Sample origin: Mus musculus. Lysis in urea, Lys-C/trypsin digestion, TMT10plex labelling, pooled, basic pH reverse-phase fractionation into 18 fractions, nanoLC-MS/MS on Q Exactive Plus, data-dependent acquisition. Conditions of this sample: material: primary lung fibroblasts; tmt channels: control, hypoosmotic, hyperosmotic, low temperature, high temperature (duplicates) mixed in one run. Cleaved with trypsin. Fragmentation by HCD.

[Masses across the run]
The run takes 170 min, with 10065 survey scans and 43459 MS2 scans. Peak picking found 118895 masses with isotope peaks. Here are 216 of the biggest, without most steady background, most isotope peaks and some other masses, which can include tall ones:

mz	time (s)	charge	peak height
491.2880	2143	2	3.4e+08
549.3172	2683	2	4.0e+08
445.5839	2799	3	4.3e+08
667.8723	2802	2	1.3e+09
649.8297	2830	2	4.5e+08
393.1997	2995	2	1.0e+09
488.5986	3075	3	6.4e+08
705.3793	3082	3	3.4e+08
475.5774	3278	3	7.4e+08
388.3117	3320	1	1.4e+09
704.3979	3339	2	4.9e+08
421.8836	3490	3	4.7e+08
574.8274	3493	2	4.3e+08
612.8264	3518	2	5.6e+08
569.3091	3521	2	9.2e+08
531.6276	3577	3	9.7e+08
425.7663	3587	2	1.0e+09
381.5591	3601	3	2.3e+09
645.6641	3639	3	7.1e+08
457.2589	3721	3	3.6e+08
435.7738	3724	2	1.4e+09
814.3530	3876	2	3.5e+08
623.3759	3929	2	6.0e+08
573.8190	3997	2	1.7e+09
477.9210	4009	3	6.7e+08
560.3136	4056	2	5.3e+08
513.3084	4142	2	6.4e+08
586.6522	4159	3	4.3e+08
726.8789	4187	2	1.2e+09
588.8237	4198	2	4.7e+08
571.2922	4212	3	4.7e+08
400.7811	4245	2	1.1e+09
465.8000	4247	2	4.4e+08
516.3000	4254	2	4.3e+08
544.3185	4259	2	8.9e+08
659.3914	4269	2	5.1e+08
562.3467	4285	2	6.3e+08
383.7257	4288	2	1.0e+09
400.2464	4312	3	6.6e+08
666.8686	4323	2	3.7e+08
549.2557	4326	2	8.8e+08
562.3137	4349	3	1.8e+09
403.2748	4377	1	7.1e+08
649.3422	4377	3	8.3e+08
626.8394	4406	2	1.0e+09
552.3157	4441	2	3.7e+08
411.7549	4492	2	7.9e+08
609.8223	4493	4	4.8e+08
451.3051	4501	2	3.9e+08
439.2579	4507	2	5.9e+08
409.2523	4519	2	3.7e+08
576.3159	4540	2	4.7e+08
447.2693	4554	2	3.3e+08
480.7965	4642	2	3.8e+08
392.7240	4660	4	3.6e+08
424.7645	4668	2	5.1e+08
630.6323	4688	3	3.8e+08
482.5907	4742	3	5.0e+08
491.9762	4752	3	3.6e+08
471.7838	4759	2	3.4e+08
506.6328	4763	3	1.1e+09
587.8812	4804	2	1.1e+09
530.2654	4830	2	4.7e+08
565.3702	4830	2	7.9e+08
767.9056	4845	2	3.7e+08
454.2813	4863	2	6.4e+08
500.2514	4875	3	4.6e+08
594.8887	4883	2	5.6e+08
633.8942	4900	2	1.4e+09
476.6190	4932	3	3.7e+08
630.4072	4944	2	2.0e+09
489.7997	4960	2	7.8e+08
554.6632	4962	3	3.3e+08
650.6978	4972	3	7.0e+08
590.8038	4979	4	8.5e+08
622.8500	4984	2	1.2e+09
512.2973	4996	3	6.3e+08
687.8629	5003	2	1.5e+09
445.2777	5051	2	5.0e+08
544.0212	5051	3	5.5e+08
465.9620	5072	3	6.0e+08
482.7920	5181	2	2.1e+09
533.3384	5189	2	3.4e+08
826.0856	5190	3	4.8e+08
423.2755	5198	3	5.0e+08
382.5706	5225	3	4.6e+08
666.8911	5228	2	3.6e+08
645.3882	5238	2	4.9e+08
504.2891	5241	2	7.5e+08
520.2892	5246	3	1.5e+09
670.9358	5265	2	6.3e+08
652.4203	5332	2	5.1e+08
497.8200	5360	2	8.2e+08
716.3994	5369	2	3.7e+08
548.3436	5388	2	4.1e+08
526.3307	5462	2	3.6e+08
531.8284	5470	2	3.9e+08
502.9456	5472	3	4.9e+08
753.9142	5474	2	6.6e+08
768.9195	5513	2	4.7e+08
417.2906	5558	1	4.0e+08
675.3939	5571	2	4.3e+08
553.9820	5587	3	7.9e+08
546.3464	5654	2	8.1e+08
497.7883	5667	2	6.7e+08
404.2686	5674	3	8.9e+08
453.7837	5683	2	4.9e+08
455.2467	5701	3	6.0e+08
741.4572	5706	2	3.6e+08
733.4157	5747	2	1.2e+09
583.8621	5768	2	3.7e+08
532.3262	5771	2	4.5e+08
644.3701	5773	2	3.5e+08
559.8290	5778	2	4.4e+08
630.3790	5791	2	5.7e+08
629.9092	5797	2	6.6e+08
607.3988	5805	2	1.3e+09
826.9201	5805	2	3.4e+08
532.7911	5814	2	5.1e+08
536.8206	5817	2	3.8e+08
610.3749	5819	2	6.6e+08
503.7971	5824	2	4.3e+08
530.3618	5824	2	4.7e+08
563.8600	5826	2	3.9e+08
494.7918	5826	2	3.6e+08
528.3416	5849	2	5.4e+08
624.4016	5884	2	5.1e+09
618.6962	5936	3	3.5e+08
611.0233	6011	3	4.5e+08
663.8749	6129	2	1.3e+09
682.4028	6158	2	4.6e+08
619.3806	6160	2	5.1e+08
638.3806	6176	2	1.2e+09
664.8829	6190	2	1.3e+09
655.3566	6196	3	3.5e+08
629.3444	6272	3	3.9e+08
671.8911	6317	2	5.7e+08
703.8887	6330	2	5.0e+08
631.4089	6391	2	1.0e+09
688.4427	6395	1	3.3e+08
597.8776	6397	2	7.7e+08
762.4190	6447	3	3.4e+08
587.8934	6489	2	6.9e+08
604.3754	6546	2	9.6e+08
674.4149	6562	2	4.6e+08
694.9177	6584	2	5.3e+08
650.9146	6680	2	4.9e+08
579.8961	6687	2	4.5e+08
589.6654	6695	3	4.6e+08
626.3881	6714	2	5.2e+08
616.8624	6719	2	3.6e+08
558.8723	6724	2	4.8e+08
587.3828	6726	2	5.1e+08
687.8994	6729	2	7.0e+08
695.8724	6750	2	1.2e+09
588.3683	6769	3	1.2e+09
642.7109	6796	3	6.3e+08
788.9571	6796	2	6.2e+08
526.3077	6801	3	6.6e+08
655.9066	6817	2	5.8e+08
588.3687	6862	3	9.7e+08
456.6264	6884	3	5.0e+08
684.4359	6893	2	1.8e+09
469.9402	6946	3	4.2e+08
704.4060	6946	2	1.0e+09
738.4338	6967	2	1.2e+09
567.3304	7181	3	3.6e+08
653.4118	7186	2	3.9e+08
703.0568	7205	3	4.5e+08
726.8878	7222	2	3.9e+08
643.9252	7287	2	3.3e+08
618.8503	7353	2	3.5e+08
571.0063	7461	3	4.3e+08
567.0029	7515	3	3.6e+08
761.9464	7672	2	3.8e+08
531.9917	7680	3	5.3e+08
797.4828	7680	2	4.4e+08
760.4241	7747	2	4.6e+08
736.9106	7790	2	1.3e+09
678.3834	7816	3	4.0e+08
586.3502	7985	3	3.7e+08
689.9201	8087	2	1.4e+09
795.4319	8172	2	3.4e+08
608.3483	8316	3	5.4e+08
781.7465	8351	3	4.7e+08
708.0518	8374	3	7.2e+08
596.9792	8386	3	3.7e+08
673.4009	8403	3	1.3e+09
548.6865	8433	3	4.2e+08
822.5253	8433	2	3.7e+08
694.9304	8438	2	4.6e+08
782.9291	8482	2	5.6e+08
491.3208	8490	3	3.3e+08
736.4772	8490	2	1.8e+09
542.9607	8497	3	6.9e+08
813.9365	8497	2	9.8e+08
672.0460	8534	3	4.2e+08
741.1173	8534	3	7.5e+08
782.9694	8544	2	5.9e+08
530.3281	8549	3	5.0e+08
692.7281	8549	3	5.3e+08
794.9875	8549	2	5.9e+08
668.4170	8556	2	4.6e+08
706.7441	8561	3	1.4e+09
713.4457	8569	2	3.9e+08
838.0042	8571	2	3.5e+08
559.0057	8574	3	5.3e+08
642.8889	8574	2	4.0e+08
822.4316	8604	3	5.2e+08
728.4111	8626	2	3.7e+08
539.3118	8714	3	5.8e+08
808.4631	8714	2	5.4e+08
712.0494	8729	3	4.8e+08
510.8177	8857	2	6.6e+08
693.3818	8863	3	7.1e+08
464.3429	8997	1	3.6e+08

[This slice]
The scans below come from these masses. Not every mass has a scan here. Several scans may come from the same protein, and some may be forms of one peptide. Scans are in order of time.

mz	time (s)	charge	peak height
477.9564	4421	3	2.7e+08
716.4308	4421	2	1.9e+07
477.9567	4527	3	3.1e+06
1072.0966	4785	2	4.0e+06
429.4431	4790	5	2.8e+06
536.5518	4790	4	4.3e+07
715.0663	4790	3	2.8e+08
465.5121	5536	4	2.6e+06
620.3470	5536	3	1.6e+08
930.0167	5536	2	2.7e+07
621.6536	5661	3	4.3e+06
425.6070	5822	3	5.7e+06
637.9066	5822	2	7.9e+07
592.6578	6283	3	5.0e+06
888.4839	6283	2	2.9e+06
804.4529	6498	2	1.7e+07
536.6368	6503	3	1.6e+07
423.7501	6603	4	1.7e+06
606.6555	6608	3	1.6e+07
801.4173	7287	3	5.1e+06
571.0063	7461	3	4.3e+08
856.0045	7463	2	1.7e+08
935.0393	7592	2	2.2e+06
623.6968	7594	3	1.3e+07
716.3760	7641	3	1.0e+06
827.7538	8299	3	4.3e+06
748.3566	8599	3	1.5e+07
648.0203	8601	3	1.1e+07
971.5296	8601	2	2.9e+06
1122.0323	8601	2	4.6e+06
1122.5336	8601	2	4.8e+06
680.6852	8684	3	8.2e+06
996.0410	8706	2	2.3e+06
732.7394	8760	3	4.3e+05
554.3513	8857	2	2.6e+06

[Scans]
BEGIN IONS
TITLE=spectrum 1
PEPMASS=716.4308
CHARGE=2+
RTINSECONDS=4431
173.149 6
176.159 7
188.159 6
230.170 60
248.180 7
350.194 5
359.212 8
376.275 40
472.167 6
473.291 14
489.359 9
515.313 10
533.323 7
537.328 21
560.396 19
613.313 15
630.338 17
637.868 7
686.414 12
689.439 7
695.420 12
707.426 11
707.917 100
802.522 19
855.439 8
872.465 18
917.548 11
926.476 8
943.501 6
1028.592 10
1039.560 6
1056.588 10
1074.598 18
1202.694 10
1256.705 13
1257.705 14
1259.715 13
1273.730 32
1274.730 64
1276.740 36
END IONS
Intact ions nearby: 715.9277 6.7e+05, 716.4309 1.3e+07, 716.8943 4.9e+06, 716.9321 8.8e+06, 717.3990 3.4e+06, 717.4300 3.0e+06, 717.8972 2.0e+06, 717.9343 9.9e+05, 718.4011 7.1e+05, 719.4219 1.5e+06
Candidate: [+229.1629]-ERDIEALK[+229.1629] (prob. 0.99)
Source protein: Cytoskeleton-associated protein 4 (Ckap4, Q8BMK4)
Fragment annotation:
707.917: parent-NH3 2+
230.170: tag ion
376.275: y1
537.328: y7 2+
802.522: y5
560.396: y3
872.465: b5
630.338: b3
613.313: b3-NH3
707.426: parent-H2O 2+
917.548: y6
1056.588: b7
515.313: b2
1028.592: a7
489.359: y2
926.476: b6-NH3
855.439: b5-NH3
359.212: b1
689.439: y4
943.501: b6
1039.560: b7-NH3

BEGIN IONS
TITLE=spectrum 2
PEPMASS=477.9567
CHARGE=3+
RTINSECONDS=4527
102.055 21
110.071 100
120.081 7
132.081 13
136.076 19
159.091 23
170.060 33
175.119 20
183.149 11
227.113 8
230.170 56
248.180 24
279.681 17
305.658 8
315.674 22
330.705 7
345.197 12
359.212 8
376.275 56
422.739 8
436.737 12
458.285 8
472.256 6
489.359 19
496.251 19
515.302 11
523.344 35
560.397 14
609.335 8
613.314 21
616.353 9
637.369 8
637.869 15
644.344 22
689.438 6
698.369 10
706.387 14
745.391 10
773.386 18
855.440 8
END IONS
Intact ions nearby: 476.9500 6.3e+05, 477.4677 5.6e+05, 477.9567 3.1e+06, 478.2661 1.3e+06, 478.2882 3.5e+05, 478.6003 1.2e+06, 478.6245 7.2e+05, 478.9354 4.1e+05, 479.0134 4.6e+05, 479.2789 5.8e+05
The same neutral mass as scan 1, in a different charge state, but 2 min later. The peaks in common include that scan's b1, y1, y2, y3 and y4.
Candidate: [+229.1629]-ERDIEALK[+229.1629] (prob. 0.99)
Source protein: Cytoskeleton-associated protein 4 (Ckap4, Q8BMK4)
Fragment annotation:
230.170: tag ion
376.275: y1
315.674: b3 2+
613.314: b3-NH3
102.055: imm. E
489.359: y2
560.397: y3
436.737: b5 2+
359.212: b1
855.440: b5-NH3
689.438: y4
472.256: b6 2+

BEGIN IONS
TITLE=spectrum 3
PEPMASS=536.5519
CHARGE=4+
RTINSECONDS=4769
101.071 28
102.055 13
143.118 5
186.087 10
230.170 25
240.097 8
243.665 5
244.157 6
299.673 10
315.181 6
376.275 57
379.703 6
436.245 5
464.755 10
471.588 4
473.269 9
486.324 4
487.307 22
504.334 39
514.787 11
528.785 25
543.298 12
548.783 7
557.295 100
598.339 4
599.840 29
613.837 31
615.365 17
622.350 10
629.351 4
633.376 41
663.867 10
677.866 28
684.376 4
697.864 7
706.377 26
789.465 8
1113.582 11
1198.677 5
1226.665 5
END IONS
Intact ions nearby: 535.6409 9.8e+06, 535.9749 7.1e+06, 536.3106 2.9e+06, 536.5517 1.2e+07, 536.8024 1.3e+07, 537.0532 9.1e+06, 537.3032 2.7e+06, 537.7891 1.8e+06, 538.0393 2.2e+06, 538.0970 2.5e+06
Candidate: [+229.1629]-QRDELGQGLQGVEQK[+229.1629] (prob. 0.99)
Source protein: Cytoskeleton-associated protein 4 (Ckap4, Q8BMK4)
Fragment annotation:
557.295: b8 2+
376.275: y1
633.376: y3
504.334: y2
613.837: b9 2+
599.840: y9-NH3 2+
677.866: b10 2+
101.071: imm. Q
706.377: b11 2+
230.170: tag ion
528.785: b7 2+
487.307: y2-NH3
615.365: y3-H2O
102.055: imm. E
1113.582: b8
464.755: b6 2+
186.087: internal-GQ
789.465: y5
548.783: b8-NH3 2+
697.864: b11-NH3 2+
315.181: b3 2+
244.157: y2-NH3 2+
379.703: b4 2+
436.245: b5 2+
1226.665: b9
1198.677: a9
629.351: b3
486.324: y2-H2O

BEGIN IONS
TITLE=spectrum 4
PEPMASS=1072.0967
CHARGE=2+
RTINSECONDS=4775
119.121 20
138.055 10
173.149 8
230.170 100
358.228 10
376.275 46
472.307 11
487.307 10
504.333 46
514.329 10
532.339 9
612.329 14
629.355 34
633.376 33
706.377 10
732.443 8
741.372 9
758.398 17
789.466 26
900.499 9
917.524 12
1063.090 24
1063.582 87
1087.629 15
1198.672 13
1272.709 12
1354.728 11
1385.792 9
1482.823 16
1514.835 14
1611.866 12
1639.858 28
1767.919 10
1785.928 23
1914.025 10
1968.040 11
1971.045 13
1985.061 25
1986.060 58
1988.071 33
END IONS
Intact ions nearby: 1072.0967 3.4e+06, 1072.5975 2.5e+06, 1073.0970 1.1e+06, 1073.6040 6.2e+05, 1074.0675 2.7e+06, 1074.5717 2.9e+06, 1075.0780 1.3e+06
Same neutral mass as scan 3, in a different charge state and at about the same time. Recurring here: that scan's b3, b11 2+, y1, y2, y3 and y5.
Candidate: [+229.1629]-QRDELGQGLQGVEQK[+229.1629] (prob. 0.99)
Source protein: Cytoskeleton-associated protein 4 (Ckap4, Q8BMK4)
Fragment annotation:
230.170: tag ion
1063.582: parent-NH3 2+
376.275: y1
504.333: y2
629.355: b3
633.376: y3
1639.858: b13
789.466: y5
1063.090: parent-H2O 2+
758.398: b4
1087.629: y8
1514.835: y12
612.329: b3-NH3
1198.672: y9-NH3
1611.866: y13-H2O
1272.709: y10
917.524: y6
1354.728: b10
514.329: b2
358.228: b1
1767.919: b14
706.377: b11 2+
487.307: y2-NH3
900.499: y6-NH3
741.372: b4-NH3
1385.792: y11
732.443: y4

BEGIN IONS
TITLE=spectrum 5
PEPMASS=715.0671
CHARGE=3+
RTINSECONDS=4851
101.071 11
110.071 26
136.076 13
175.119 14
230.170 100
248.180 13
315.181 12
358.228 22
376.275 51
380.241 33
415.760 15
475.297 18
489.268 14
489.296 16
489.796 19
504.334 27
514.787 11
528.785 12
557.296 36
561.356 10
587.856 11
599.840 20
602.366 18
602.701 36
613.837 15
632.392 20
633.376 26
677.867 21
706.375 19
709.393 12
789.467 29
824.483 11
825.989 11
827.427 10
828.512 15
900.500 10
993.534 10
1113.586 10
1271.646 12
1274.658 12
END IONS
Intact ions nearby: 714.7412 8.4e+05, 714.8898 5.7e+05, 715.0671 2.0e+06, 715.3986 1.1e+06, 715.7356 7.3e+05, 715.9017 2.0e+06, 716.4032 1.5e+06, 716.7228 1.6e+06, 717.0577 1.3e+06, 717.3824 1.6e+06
The same neutral mass as scan 4, at another charge. Shared peaks include that scan's b1, b11 2+, y1, y2, y3 and y5.
Candidate: [+229.1629]-QRDELGQGLQGVEQK[+229.1629] (prob. 0.99)
Source protein: Cytoskeleton-associated protein 4 (Ckap4, Q8BMK4)
Fragment annotation:
230.170: tag ion
376.275: y1
557.296: b8 2+
789.467: y5
504.334: y2
633.376: y3
358.228: b1
677.867: b10 2+
599.840: y9-NH3 2+
706.375: b11 2+
613.837: b9 2+
315.181: b3 2+
528.785: b7 2+
709.393: parent-NH3 3+
101.071: imm. Q
900.500: y6-NH3
1113.586: b8

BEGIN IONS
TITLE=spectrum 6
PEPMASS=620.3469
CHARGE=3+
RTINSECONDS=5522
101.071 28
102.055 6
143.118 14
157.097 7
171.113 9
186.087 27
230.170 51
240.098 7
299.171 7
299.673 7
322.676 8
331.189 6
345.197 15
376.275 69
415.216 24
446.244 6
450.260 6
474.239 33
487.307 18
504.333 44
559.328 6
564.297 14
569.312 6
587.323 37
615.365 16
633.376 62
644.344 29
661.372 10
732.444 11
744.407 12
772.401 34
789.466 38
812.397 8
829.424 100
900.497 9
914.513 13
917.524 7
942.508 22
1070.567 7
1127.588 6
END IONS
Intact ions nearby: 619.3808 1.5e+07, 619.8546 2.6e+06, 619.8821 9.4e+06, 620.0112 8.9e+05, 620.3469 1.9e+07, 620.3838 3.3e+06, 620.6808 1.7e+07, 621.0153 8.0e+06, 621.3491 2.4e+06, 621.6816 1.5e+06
Compared with scan 3, this peptide measures about 284.16 Da lighter. Shared peaks include that scan's y1, y2, y3 and y5. Shifted by that mass: scan 3's b3 to 345.197 (b1 here), b8 to 829.424 (b6 here), b9 to 942.508 (b7 here).
Candidate: [+229.1629]-DELGQGLQGVEQK[+229.1629] (prob. 0.99)
Source protein: Cytoskeleton-associated protein 4 (Ckap4, Q8BMK4)
Fragment annotation:
829.424: b6
376.275: y1
633.376: y3
230.170: tag ion
504.333: y2
789.466: y5
587.323: b3
772.401: b5
474.239: b2
644.344: b4
101.071: imm. Q
186.087: internal-GQ
942.508: b7
487.307: y2-NH3
615.365: y3-H2O
345.197: b1
143.118: internal-LG-CO
914.513: a7
744.407: a5
732.444: y4
171.113: internal-LG
900.497: y6-NH3
812.397: b6-NH3
917.524: y6
1070.567: b8
157.097: internal-GV
299.171: internal-LGQ
1127.588: b9
446.244: a2
450.260: y6-H2O 2+
559.328: a3
102.055: imm. E
569.312: b3-H2O

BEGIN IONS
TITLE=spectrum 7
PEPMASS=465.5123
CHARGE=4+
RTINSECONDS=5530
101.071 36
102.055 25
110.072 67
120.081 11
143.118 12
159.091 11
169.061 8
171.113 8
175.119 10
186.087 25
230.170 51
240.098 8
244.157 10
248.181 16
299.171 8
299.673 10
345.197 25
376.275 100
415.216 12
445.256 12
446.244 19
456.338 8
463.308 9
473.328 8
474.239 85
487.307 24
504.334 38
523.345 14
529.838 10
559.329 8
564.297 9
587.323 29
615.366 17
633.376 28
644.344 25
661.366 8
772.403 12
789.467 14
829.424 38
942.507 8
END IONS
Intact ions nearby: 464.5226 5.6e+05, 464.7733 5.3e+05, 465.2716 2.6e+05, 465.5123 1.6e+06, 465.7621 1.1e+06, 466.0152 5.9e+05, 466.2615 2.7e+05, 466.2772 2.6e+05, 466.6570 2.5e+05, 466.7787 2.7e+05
Same neutral mass as scan 6, in a different charge state and at about the same time. Recurring here: scan 6's b4, b5, b6, b7, y1, y2, y3 and y5.
Candidate: [+229.1629]-DELGQGLQGVEQK[+229.1629] (prob. 0.99)
Source protein: Cytoskeleton-associated protein 4 (Ckap4, Q8BMK4)
Fragment annotation:
376.275: y1
474.239: b2
230.170: tag ion
504.334: y2
829.424: b6
101.071: imm. Q
587.323: b3
633.376: y3
186.087: internal-GQ
102.055: imm. E
345.197: b1
644.344: b4
487.307: y2-NH3
446.244: a2
615.366: y3-H2O
789.467: y5
143.118: internal-LG-CO
772.403: b5
244.157: y2-NH3 2+
171.113: internal-LG
942.507: b7
559.329: a3
299.171: internal-LGQ

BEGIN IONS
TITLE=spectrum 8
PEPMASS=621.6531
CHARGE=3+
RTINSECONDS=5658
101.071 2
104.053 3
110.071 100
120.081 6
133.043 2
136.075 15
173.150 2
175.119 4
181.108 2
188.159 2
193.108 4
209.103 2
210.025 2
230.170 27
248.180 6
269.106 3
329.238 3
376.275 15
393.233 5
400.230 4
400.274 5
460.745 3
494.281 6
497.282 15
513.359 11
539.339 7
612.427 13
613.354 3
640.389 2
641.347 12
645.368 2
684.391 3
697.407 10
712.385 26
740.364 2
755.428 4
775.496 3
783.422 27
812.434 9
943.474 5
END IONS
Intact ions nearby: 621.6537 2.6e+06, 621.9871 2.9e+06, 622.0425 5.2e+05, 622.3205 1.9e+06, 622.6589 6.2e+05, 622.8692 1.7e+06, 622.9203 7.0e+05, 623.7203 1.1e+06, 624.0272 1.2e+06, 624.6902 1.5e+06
Candidate: [+229.1629]-YTFAAHMDGTYK[+229.1629] (prob. 0.99)
Source protein: Transmembrane emp24 domain-containing protein 2 (Tmed2, Q9R0Q3)
Fragment annotation:
110.071: imm. H
783.422: b5
230.170: tag ion
712.385: b4
376.275: y1
136.075: imm. Y
641.347: b3
697.407: y4
812.434: y5
539.339: y2
494.281: b2
120.081: imm. F
943.474: y6
393.233: b1
755.428: a5
460.745: b6 2+
684.391: a4
104.053: imm. M
269.106: internal-HM
613.354: a3
209.103: internal-AH
181.108: internal-AH-CO
640.389: y3

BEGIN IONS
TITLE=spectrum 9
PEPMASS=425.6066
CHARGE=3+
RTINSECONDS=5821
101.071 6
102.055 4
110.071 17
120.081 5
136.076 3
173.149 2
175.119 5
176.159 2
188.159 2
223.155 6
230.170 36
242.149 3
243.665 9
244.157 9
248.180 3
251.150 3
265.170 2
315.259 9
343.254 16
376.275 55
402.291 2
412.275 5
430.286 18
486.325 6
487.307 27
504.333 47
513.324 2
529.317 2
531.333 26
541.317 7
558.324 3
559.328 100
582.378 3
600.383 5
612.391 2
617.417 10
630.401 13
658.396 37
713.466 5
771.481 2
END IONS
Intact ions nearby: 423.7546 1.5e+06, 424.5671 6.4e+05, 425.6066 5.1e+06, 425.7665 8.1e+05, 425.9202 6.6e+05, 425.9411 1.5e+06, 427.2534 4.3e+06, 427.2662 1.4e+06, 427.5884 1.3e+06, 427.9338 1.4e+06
Candidate: [+229.1629]-ISEVLQK[+229.1629] (prob. 0.99)
Source protein: Cytoskeleton-associated protein 4 (Ckap4, Q8BMK4)
Fragment annotation:
559.328: b3
376.275: y1
504.333: y2
658.396: b4
230.170: tag ion
487.307: y2-NH3
531.333: a3
430.286: b2
343.254: b1
630.401: a4
617.417: y3
244.157: y2-NH3 2+
315.259: a1
541.317: b3-H2O
101.071: imm. Q
486.325: y2-H2O
412.275: b2-H2O
102.055: imm. E
242.149: internal-LQ
771.481: b5
402.291: a2

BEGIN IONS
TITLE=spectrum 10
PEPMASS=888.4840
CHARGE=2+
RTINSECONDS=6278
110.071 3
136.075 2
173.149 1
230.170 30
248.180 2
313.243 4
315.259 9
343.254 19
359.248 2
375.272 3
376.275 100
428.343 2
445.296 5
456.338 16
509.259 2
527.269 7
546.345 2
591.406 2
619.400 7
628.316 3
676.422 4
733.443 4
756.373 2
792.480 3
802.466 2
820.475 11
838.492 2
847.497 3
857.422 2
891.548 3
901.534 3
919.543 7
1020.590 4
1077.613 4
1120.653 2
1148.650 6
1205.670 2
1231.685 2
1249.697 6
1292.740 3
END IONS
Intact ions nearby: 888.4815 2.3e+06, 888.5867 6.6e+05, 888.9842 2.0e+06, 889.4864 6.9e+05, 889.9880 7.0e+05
Candidate: [+229.1629]-IIYGGSVTGATC[+47.9847]K[+229.1629] (prob. 0.90)
Source protein: Triosephosphate isomerase (Tpi1, P17751)
Fragment annotation:
376.275: y1
230.170: tag ion
343.254: b1
456.338: b2
820.475: b6
315.259: a1
619.400: b3
527.269: y2
919.543: b7
1249.697: b11
1148.650: b10
1020.590: b8
1077.613: b9
676.422: b4
733.443: b5
792.480: a6
628.316: y3
901.534: b7-H2O
891.548: a7
428.343: a2
509.259: y2-H2O
359.248: y1-NH3
802.466: b6-H2O
136.075: imm. Y
857.422: y6
1231.685: b11-H2O
1120.653: a10
756.373: y5
591.406: a3

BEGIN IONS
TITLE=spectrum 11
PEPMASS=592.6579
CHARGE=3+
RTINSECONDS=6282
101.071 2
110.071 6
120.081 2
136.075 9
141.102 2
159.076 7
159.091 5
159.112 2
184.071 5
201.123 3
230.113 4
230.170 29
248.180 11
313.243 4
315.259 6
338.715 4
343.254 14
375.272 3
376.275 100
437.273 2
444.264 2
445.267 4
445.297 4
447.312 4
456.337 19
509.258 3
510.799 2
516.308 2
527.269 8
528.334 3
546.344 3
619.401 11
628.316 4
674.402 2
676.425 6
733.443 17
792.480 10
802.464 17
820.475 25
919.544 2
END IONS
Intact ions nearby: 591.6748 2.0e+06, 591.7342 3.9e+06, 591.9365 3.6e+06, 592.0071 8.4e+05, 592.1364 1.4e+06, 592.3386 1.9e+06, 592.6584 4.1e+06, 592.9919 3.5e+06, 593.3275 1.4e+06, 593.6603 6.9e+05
The same neutral mass as scan 10, in a different charge state and at about the same time. The peaks in common include scan 10's b3, b4, b5, b6, b7, y1, y2 and y3.
Candidate: [+229.1629]-IIYGGSVTGATC[+47.9847]K[+229.1629] (prob. 0.90)
Source protein: Triosephosphate isomerase (Tpi1, P17751)
Fragment annotation:
376.275: y1
230.170: tag ion
820.475: b6
456.337: b2
802.464: b6-H2O
733.443: b5
343.254: b1
619.401: b3
792.480: a6
136.075: imm. Y
527.269: y2
159.076: internal-TG
676.425: b4
315.259: a1
628.316: y3
230.113: internal-TGA
509.258: y2-H2O
201.123: internal-VT
919.544: b7

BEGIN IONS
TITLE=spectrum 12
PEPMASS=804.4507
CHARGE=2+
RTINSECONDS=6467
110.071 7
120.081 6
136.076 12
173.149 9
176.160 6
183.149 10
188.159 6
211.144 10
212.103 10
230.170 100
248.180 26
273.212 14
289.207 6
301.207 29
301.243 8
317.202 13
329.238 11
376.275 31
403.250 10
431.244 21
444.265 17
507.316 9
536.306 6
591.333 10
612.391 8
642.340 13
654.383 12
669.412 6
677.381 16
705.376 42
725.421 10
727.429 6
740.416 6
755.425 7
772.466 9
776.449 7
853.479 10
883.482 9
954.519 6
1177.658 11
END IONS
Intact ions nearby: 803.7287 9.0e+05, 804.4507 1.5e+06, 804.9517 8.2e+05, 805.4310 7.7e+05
Candidate: [+229.1629]-SNPNIQAFMK[+229.1629] (prob. 0.99)
Source protein: Beta-hexosaminidase subunit alpha (Hexa, P29416)
Fragment annotation:
230.170: tag ion
376.275: y1
431.244: b2
642.340: b4
317.202: b1
654.383: y3
1177.658: y8
403.250: a2
725.421: y4
853.479: y5
507.316: y2
883.482: b6
755.425: b5
120.081: imm. F
727.429: a5
954.519: b7
289.207: a1

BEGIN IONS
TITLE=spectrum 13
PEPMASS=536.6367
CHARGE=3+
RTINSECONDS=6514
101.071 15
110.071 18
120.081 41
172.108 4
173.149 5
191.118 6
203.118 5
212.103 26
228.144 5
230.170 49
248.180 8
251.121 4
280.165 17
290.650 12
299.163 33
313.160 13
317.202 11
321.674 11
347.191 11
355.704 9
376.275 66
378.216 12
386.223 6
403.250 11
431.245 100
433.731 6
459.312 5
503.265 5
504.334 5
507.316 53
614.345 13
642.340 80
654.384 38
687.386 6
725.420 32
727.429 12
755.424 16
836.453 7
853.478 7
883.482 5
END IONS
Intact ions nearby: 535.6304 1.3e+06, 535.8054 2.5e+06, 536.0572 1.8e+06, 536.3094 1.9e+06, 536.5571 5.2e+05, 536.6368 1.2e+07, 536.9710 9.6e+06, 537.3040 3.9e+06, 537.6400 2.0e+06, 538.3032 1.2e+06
The same neutral mass as scan 12, in a different charge state. The peaks in common include scan 12's b4, b5, b6, y1, y2, y3, y4 and y5.
Candidate: [+229.1629]-SNPNIQAFMK[+229.1629] (prob. 0.99)
Source protein: Beta-hexosaminidase subunit alpha (Hexa, P29416)
Fragment annotation:
431.245: b2
642.340: b4
376.275: y1
507.316: y2
230.170: tag ion
120.081: imm. F
654.384: y3
725.420: y4
212.103: internal-NP
755.424: b5
101.071: imm. Q
614.345: a4
727.429: a5
317.202: b1
403.250: a2
836.453: y5-NH3
853.478: y5
883.482: b6

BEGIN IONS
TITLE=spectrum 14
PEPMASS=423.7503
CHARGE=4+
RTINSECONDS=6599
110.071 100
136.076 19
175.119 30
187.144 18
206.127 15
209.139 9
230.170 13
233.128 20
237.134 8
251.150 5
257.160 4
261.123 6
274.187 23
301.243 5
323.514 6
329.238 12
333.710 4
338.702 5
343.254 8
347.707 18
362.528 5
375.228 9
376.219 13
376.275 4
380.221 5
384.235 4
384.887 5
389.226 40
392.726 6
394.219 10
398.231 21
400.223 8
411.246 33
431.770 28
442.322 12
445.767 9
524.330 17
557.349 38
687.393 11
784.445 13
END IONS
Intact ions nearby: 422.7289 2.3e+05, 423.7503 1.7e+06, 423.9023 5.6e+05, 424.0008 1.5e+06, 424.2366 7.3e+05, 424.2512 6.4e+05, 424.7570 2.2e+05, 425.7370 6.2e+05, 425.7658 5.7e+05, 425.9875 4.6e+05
Candidate: [+229.1629]-VLDHTIPYLHVR (prob. 0.99)
Source protein: Isovaleryl-CoA dehydrogenase, mitochondrial (Ivd, Q9JHI5)
Fragment annotation:
110.071: imm. H
389.226: b5-H2O 2+
557.349: b3
411.246: y3
175.119: y1
274.187: y2
398.231: b5 2+
233.128: internal-PY-CO
136.076: imm. Y
347.707: b4 2+
524.330: y4
206.127: y3 2+
230.170: tag ion
784.445: y6
442.322: b2
329.238: b1
687.393: y5
394.219: y3-NH3
445.767: b6-H2O 2+
209.139: internal-HV-CO
237.134: internal-HV
261.123: internal-PY
392.726: y6 2+
301.243: a1
251.150: internal-LH
338.702: b4-H2O 2+
257.160: y2-NH3

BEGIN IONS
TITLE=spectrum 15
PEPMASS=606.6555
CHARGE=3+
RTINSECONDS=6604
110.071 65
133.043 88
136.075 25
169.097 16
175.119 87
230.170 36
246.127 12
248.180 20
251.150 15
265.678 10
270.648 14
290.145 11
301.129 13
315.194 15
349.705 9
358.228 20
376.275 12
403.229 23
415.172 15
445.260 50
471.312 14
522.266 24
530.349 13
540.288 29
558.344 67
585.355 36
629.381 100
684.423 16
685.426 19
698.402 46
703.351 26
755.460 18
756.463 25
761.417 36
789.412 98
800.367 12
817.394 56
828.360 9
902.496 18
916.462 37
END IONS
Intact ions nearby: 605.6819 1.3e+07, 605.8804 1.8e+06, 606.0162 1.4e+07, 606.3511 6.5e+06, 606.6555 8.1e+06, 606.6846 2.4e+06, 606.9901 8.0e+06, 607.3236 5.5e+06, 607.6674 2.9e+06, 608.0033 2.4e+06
Candidate: [+229.1629]-QSLAC[+57.0215]IVNYHLDR (prob. 0.99)
Source protein: Nectin-1 (Nectin1, Q9JKF6)
Fragment annotation:
629.381: b4
789.412: b5
133.043: imm. C(cam)
175.119: y1
558.344: b3
110.071: imm. H
817.394: y6
445.260: b2
916.462: y7
230.170: tag ion
761.417: a5
540.288: y4
703.351: y5
136.075: imm. Y
403.229: y3
358.228: b1
902.496: b6
251.150: internal-HL
415.172: internal-NYH
270.648: y4 2+
530.349: a3
301.129: internal-YH
800.367: y6-NH3
290.145: y2
Likely co-fragmented peptide: [+229.1629]-LQNVAITGPAVPYSR/3 at m/z 605.68, with b2 471.312, y4 522.266, b3 585.355, b4 684.423, b5 755.460

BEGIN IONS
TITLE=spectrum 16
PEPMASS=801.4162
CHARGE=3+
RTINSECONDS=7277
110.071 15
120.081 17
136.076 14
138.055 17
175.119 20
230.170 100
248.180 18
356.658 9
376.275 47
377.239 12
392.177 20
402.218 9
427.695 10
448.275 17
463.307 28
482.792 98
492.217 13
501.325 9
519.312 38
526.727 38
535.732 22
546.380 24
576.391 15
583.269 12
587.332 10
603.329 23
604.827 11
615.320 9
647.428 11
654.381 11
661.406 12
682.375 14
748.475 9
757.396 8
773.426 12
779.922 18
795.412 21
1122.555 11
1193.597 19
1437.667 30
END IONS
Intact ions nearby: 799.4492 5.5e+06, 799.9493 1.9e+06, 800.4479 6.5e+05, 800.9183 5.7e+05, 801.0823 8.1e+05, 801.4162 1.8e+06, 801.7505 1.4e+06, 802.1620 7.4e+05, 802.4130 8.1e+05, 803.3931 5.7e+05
Candidate: [+229.1629]-DHDDAAESLIEQTTALSK[+229.1629] (prob. 0.99)
Source protein: FGFR1 oncogene partner 2 homolog (Fgfr1op2, Q9CRA9)
Fragment annotation:
230.170: tag ion
376.275: y1
526.727: b8-H2O 2+
463.307: y2
535.732: b8 2+
795.412: parent-H2O 3+
392.177: b5 2+
576.391: y3
110.071: imm. H
492.217: b7 2+
583.269: b9-H2O 2+
647.428: y4
427.695: b6 2+
748.475: y5
356.658: b4 2+

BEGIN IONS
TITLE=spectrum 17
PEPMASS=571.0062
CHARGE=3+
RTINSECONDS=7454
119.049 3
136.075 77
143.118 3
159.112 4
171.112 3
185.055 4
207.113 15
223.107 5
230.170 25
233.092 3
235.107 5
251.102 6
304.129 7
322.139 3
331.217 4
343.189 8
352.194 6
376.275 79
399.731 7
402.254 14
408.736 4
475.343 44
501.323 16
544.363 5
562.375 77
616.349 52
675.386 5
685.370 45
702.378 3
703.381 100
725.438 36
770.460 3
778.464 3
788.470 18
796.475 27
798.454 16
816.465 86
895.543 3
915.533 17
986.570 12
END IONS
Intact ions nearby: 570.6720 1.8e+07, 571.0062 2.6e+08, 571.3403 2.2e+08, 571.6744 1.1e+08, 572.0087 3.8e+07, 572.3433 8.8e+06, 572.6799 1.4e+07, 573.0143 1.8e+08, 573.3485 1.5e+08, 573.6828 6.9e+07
Candidate: [+229.1629]-TAVDSLVAYSVK[+229.1629] (prob. 0.99)
Source protein: Cytoskeleton-associated protein 4 (Ckap4, Q8BMK4)
Fragment annotation:
703.381: b5
816.465: b6
376.275: y1
562.375: y3
136.075: imm. Y
616.349: b4
685.370: b5-H2O
475.343: y2
725.438: y4
796.475: y5
230.170: tag ion
788.470: a6
915.533: b7
798.454: b6-H2O
501.323: b3
207.113: internal-AY-CO
402.254: b2
986.570: b8
304.129: internal-AYS-H2O
251.102: internal-YS
223.107: internal-YS-CO
675.386: a5
235.107: internal-AY
544.363: y3-H2O
331.217: b1
895.543: y6
143.118: internal-AV-CO
778.464: y5-H2O
233.092: internal-YS-H2O
171.112: internal-AV
322.139: internal-AYS

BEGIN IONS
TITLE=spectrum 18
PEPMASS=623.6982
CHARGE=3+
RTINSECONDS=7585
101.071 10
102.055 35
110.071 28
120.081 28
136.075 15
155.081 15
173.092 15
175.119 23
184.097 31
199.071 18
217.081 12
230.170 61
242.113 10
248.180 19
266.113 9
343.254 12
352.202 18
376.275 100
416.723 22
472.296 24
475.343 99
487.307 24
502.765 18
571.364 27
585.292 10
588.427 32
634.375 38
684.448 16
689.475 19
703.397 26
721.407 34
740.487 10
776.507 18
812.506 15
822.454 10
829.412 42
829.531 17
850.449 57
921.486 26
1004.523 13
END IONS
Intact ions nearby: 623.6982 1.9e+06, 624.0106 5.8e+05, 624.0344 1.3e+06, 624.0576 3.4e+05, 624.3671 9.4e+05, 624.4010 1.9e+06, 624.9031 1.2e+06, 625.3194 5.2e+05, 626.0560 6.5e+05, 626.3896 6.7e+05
Candidate: [+229.1629]-GLSFSEATASTLVK[+229.1629] (prob. 0.98)
Source protein: Gamma-adducin (Add3, Q9QYB5)
Fragment annotation:
376.275: y1
475.343: y2
230.170: tag ion
850.449: b6
634.375: b4
102.055: imm. E
721.407: b5
588.427: y3
120.081: imm. F
703.397: b5-H2O
921.486: b7
487.307: b3
689.475: y4
776.507: y5
199.071: internal-SE-H2O
829.531: y6-H2O
173.092: internal-AT
155.081: internal-AT-H2O
1004.523: b8-H2O
217.081: internal-SE
822.454: a6

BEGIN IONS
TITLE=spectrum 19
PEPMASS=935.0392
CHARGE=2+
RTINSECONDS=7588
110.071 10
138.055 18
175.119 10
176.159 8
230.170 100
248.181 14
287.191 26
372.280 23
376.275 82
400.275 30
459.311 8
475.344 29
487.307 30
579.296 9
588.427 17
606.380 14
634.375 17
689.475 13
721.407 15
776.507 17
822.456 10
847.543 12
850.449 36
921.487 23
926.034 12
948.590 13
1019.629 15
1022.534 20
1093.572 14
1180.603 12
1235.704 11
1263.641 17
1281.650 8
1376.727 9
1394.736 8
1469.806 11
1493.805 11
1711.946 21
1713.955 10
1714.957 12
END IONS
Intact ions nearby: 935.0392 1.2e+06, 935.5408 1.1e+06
The same neutral mass as scan 18, in a different charge state and at about the same time. The peaks in common include that scan's b5, b6, b7, y1, y2, y3, y4 and y5.
Candidate: [+229.1629]-GLSFSEATASTLVK[+229.1629] (prob. 0.99)
Source protein: Gamma-adducin (Add3, Q9QYB5)
Fragment annotation:
230.170: tag ion
376.275: y1
850.449: b6
487.307: b3
400.275: b2
475.344: y2
287.191: b1
372.280: a2
921.487: b7
1022.534: b8
776.507: y5
634.375: b4
1263.641: b11-H2O
588.427: y3
721.407: b5
1019.629: y8
1093.572: b9
606.380: a4
948.590: y7
689.475: y4
847.543: y6
1180.603: b10
926.034: parent-H2O 2+
1493.805: b13
1235.704: y10
1469.806: y12
822.456: a6
1376.727: b12-H2O
1394.736: b12
1281.650: b11
459.311: a3

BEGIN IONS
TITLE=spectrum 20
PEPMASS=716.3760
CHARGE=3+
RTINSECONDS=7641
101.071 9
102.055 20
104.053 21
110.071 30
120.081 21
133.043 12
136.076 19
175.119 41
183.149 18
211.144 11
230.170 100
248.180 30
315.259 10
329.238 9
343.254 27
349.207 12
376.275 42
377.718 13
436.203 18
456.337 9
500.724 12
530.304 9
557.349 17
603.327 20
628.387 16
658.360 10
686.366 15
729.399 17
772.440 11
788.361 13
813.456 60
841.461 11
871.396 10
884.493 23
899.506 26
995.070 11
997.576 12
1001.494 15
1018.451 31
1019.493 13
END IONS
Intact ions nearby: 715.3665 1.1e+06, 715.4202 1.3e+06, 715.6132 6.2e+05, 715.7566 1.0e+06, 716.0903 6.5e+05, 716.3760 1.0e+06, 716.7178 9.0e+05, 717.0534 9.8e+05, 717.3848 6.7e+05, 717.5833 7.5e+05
Candidate: [+229.1629]-VLDASGC[+57.0215]SMLAPLQTGAAR (prob. 0.99)
Source protein: ERI1 exoribonuclease 3 (Eri3, Q8C460)
Fragment annotation:
230.170: tag ion
813.456: y8
175.119: y1
884.493: y9
104.053: imm. M
557.349: b3
628.387: b4
1001.494: b8-H2O
1019.493: b8
133.043: imm. C(cam)
997.576: y10
772.440: b6
329.238: b1
101.071: imm. Q

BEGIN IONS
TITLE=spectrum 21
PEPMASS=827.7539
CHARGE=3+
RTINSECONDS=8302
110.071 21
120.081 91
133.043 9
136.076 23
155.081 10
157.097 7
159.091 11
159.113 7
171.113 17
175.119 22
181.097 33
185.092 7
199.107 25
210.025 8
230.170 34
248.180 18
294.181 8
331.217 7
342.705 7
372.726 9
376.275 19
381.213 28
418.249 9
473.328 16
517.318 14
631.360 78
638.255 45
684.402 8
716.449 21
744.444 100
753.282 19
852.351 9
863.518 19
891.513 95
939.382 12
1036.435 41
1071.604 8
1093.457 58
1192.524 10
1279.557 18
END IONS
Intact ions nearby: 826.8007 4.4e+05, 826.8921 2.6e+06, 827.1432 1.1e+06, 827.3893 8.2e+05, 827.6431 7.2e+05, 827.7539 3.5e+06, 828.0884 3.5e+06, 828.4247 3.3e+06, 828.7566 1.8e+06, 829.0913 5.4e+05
Candidate: [+229.1629]-TSVNLFPTISVGPSVDSSC[+57.0215]ER (prob. 0.99)
Source protein: FH1/FH2 domain-containing protein 1 (Fhod1, Q6P9Q4)
Fragment annotation:
744.444: b5
891.513: b6
120.081: imm. F
631.360: b4
1093.457: y10
638.255: y5
1036.435: y9
230.170: tag ion
181.097: internal-PT-H2O
199.107: internal-PT
175.119: y1
716.449: a5
753.282: y6
863.518: a6
1279.557: y12
171.113: internal-PT-CO
517.318: b3
939.382: y8
1192.524: y11
155.081: internal-GP
418.249: b2
852.351: y7
133.043: imm. C(cam)
1071.604: b8-H2O
185.092: internal-PS
157.097: internal-VG
331.217: b1

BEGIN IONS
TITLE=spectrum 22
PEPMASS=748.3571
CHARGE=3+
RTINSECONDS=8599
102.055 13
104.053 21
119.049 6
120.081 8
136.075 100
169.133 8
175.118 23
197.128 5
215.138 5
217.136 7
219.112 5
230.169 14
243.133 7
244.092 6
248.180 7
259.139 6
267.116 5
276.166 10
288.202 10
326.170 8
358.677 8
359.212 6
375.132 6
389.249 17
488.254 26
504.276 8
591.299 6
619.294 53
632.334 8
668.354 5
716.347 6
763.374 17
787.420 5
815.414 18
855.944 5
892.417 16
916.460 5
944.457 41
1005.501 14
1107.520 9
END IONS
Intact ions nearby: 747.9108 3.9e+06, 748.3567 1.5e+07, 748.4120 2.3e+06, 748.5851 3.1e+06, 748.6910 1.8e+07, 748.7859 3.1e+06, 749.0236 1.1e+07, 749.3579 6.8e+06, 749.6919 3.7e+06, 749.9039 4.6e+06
Candidate: [+229.1629]-EEMPVEYMLEMQDITR (prob. 0.99)
Source protein: Beta-hexosaminidase subunit alpha (Hexa, P29416)
Fragment annotation:
136.075: imm. Y
619.294: b3
944.457: b6
488.254: b2
175.118: y1
104.053: imm. M
815.414: b5
389.249: y3
763.374: y6
892.417: y7
230.169: tag ion
1005.501: y8
102.055: imm. E
276.166: y2
1107.520: b7
632.334: y5
169.133: internal-PV-CO
504.276: y4
326.170: internal-PVE
243.133: internal-LE
259.139: y2-NH3
716.347: b4
375.132: internal-MQD
244.092: internal-QD
591.299: a3
359.212: b1
787.420: a5
197.128: internal-PV
916.460: a6
215.138: internal-IT

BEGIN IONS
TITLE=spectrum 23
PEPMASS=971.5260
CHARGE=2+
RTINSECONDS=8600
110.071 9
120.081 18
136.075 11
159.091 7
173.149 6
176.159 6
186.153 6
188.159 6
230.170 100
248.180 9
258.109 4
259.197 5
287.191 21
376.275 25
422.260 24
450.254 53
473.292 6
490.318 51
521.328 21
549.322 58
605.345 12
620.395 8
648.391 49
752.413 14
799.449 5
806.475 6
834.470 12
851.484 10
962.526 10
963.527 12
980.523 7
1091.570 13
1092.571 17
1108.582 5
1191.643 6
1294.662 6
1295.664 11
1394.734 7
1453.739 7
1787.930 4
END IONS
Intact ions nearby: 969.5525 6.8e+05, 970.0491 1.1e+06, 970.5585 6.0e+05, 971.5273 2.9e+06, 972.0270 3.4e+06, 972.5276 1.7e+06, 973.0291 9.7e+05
Candidate: [+229.1629]-GYVVWQEVFDNK[+229.1629] (prob. 0.99)
Source protein: Beta-hexosaminidase subunit alpha (Hexa, P29416)
Fragment annotation:
230.170: tag ion
549.322: b3
450.254: b2
490.318: y2
648.391: b4
376.275: y1
422.260: a2
287.191: b1
521.328: a3
120.081: imm. F
1092.571: b7 isotope
752.413: y4
1091.570: b7
605.345: y3
963.527: b6 isotope
834.470: b5
136.075: imm. Y
851.484: y5
962.526: b6
620.395: a4
980.523: y6
159.091: imm. W
1294.662: y8
473.292: y2-NH3
806.475: a5
1108.582: y7
259.197: a1
258.109: internal-QE

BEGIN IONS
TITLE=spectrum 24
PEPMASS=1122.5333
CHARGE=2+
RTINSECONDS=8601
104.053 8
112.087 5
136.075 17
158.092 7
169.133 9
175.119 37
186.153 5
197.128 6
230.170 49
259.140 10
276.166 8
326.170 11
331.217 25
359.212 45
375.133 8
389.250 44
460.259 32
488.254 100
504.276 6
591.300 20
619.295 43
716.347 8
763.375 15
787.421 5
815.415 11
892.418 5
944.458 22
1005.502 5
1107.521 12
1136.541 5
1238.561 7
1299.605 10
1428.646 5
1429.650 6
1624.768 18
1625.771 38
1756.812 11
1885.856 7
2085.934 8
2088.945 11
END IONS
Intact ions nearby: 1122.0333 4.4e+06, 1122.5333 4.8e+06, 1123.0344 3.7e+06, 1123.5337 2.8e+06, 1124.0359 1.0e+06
Candidate: [+229.1629]-EEMPVEYMLEMQDITR picked at isotope +1 (prob. 0.99)
Source protein: Beta-hexosaminidase subunit alpha (Hexa, P29416)
Fragment annotation:
488.254: b2
230.170: tag ion
359.212: b1
389.250: y3
619.295: b3
1625.771: y13 isotope
175.119: y1
460.259: a2
331.217: a1
944.458: b6
591.300: a3
1624.768: y13
136.075: imm. Y
763.375: y6
1107.521: b7
815.415: b5
326.170: internal-PVE
1299.605: y10
259.140: y2-NH3
169.133: internal-PV-CO
716.347: b4
276.166: y2
104.053: imm. M
375.133: internal-MQD
1238.561: b8
158.092: y1-NH3
1429.650: y11 isotope
197.128: internal-PV
504.276: y4
1005.502: y8
112.087: imm. R-NH3
1136.541: y9
1428.646: y11
892.418: y7
787.421: a5

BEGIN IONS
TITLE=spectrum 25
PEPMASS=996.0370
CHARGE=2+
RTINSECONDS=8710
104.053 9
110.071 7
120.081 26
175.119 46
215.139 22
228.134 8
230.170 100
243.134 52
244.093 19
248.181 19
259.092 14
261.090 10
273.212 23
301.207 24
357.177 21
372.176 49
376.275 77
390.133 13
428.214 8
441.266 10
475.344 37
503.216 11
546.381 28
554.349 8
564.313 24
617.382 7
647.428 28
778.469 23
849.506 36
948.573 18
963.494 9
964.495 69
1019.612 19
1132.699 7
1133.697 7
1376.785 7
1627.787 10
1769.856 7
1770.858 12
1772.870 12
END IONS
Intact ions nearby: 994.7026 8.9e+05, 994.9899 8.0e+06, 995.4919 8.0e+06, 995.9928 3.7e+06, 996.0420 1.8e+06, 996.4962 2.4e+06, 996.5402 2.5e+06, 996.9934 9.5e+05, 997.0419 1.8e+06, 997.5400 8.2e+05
Candidate: LEEMINELAVAMTAVK[+229.1629] (prob. 0.99)
Source protein: Transmembrane emp24 domain-containing protein 2 (Tmed2, Q9R0Q3)
Fragment annotation:
230.170: tag ion
376.275: y1
243.134: b2
372.176: b3
475.344: y2
849.506: y6
546.381: y3
647.428: y4
778.469: y5
215.139: a2
357.177: internal-INE
244.093: internal-NE
1019.612: y8
948.573: y7
259.092: internal-EE
390.133: internal-EEM
503.216: b4
261.090: internal-EM
104.053: imm. M
428.214: internal-NELA
228.134: internal-IN
1132.699: y9
1133.697: y9 isotope

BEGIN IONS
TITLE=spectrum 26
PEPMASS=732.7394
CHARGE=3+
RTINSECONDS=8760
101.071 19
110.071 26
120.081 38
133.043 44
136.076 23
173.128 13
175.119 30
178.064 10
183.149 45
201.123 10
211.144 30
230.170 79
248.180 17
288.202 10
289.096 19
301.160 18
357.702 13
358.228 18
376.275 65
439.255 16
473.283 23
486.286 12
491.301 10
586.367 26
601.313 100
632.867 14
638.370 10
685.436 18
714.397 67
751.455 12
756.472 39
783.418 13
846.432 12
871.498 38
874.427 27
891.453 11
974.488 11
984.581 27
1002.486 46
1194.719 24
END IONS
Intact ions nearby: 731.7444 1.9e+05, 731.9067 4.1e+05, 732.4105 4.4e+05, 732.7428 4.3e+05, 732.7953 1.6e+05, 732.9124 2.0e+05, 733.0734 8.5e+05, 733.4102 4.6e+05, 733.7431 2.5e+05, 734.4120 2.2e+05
Candidate: [+229.1629]-QQDLC[+57.0215]QPLLDAVLANIR (prob. 0.99)
Source protein: Mediator of RNA polymerase II transcription subunit 15 (Med15, Q924H2)
Fragment annotation:
601.313: b3
230.170: tag ion
714.397: b4
1002.486: b6
183.149: internal-PL-CO
133.043: imm. C(cam)
756.472: y7
871.498: y8
211.144: internal-PL
175.119: y1
874.427: b5
984.581: y9
586.367: y5
1194.719: y11
473.283: y4
289.096: internal-C[+57.0215]Q
101.071: imm. Q
358.228: b1
685.436: y6
439.255: internal-PLLD
486.286: b2
846.432: a5
974.488: a6
288.202: y2

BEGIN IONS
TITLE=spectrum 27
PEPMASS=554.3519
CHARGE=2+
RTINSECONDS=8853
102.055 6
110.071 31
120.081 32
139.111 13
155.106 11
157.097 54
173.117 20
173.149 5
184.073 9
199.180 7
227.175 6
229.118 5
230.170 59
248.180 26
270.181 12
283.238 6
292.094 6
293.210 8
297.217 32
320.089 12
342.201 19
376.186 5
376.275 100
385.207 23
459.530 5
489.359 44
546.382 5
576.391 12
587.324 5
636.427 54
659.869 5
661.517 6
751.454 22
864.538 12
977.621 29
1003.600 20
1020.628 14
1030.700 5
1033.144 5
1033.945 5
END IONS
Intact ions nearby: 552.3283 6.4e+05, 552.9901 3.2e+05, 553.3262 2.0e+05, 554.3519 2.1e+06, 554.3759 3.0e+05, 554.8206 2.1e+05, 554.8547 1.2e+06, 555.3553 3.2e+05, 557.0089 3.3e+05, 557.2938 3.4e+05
Candidate: not identified

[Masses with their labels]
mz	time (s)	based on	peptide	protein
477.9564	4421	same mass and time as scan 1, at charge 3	[+229.1629]-ERDIEALK[+229.1629]	Ckap4
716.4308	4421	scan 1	[+229.1629]-ERDIEALK[+229.1629]	Ckap4
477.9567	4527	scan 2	[+229.1629]-ERDIEALK[+229.1629]	Ckap4
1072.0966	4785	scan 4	[+229.1629]-QRDELGQGLQGVEQK[+229.1629]	Ckap4
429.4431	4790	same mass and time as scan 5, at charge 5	[+229.1629]-QRDELGQGLQGVEQK[+229.1629]	Ckap4
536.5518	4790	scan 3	[+229.1629]-QRDELGQGLQGVEQK[+229.1629]	Ckap4
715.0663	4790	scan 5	[+229.1629]-QRDELGQGLQGVEQK[+229.1629]	Ckap4
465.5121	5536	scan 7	[+229.1629]-DELGQGLQGVEQK[+229.1629]	Ckap4
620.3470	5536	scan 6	[+229.1629]-DELGQGLQGVEQK[+229.1629]	Ckap4
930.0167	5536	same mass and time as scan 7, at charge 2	[+229.1629]-DELGQGLQGVEQK[+229.1629]	Ckap4
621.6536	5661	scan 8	[+229.1629]-YTFAAHMDGTYK[+229.1629]	Tmed2
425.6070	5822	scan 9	[+229.1629]-ISEVLQK[+229.1629]	Ckap4
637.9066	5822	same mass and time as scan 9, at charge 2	[+229.1629]-ISEVLQK[+229.1629]	Ckap4
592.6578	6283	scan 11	[+229.1629]-IIYGGSVTGATC[+47.9847]K[+229.1629]	Tpi1
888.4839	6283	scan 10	[+229.1629]-IIYGGSVTGATC[+47.9847]K[+229.1629]	Tpi1
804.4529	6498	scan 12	[+229.1629]-SNPNIQAFMK[+229.1629]	Hexa
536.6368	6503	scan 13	[+229.1629]-SNPNIQAFMK[+229.1629]	Hexa
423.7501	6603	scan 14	[+229.1629]-VLDHTIPYLHVR	Ivd
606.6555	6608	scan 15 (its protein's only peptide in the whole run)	[+229.1629]-QSLAC[+57.0215]IVNYHLDR	Nectin1 (rests on one peptide)
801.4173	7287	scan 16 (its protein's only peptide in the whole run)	[+229.1629]-DHDDAAESLIEQTTALSK[+229.1629]	Fgfr1op2 (rests on one peptide)
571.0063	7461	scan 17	[+229.1629]-TAVDSLVAYSVK[+229.1629]	Ckap4
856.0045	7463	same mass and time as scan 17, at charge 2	[+229.1629]-TAVDSLVAYSVK[+229.1629]	Ckap4
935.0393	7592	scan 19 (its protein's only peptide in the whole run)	[+229.1629]-GLSFSEATASTLVK[+229.1629]	Add3 (rests on one peptide)
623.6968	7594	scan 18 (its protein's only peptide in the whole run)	[+229.1629]-GLSFSEATASTLVK[+229.1629]	Add3 (rests on one peptide)
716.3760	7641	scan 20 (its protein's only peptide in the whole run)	[+229.1629]-VLDASGC[+57.0215]SMLAPLQTGAAR	Eri3 (rests on one peptide)
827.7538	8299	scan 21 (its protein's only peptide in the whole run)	[+229.1629]-TSVNLFPTISVGPSVDSSC[+57.0215]ER	Fhod1 (rests on one peptide)
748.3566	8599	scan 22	[+229.1629]-EEMPVEYMLEMQDITR	Hexa
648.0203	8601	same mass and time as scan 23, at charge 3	[+229.1629]-GYVVWQEVFDNK[+229.1629]	Hexa
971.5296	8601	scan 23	[+229.1629]-GYVVWQEVFDNK[+229.1629]	Hexa
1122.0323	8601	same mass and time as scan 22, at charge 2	[+229.1629]-EEMPVEYMLEMQDITR	Hexa
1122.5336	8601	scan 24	[+229.1629]-EEMPVEYMLEMQDITR picked at isotope +1	Hexa
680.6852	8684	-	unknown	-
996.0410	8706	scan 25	LEEMINELAVAMTAVK[+229.1629]	Tmed2
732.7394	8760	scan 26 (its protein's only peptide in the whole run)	[+229.1629]-QQDLC[+57.0215]QPLLDAVLANIR	Med15 (rests on one peptide)
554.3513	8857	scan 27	unknown	-

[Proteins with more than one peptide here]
- Scans 1, 2, 3, 4, 5, 6, 7, 9 and 17: 5 peptides of Cytoskeleton-associated protein 4 (Ckap4, Q8BMK4). These scans cover residues 126-140, 179-185, 284-291 and 528-539 of its 575 residues.
- Scans 8 and 25: 2 peptides of Transmembrane emp24 domain-containing protein 2 (Tmed2, Q9R0Q3). These scans cover residues 80-91 and 130-145 of its 201 residues.
- Scans 12, 13, 22, 23 and 24: 3 peptides of Beta-hexosaminidase subunit alpha (Hexa, P29416). These scans cover residues 331-340, 368-379 and 393-408 of its 528 residues.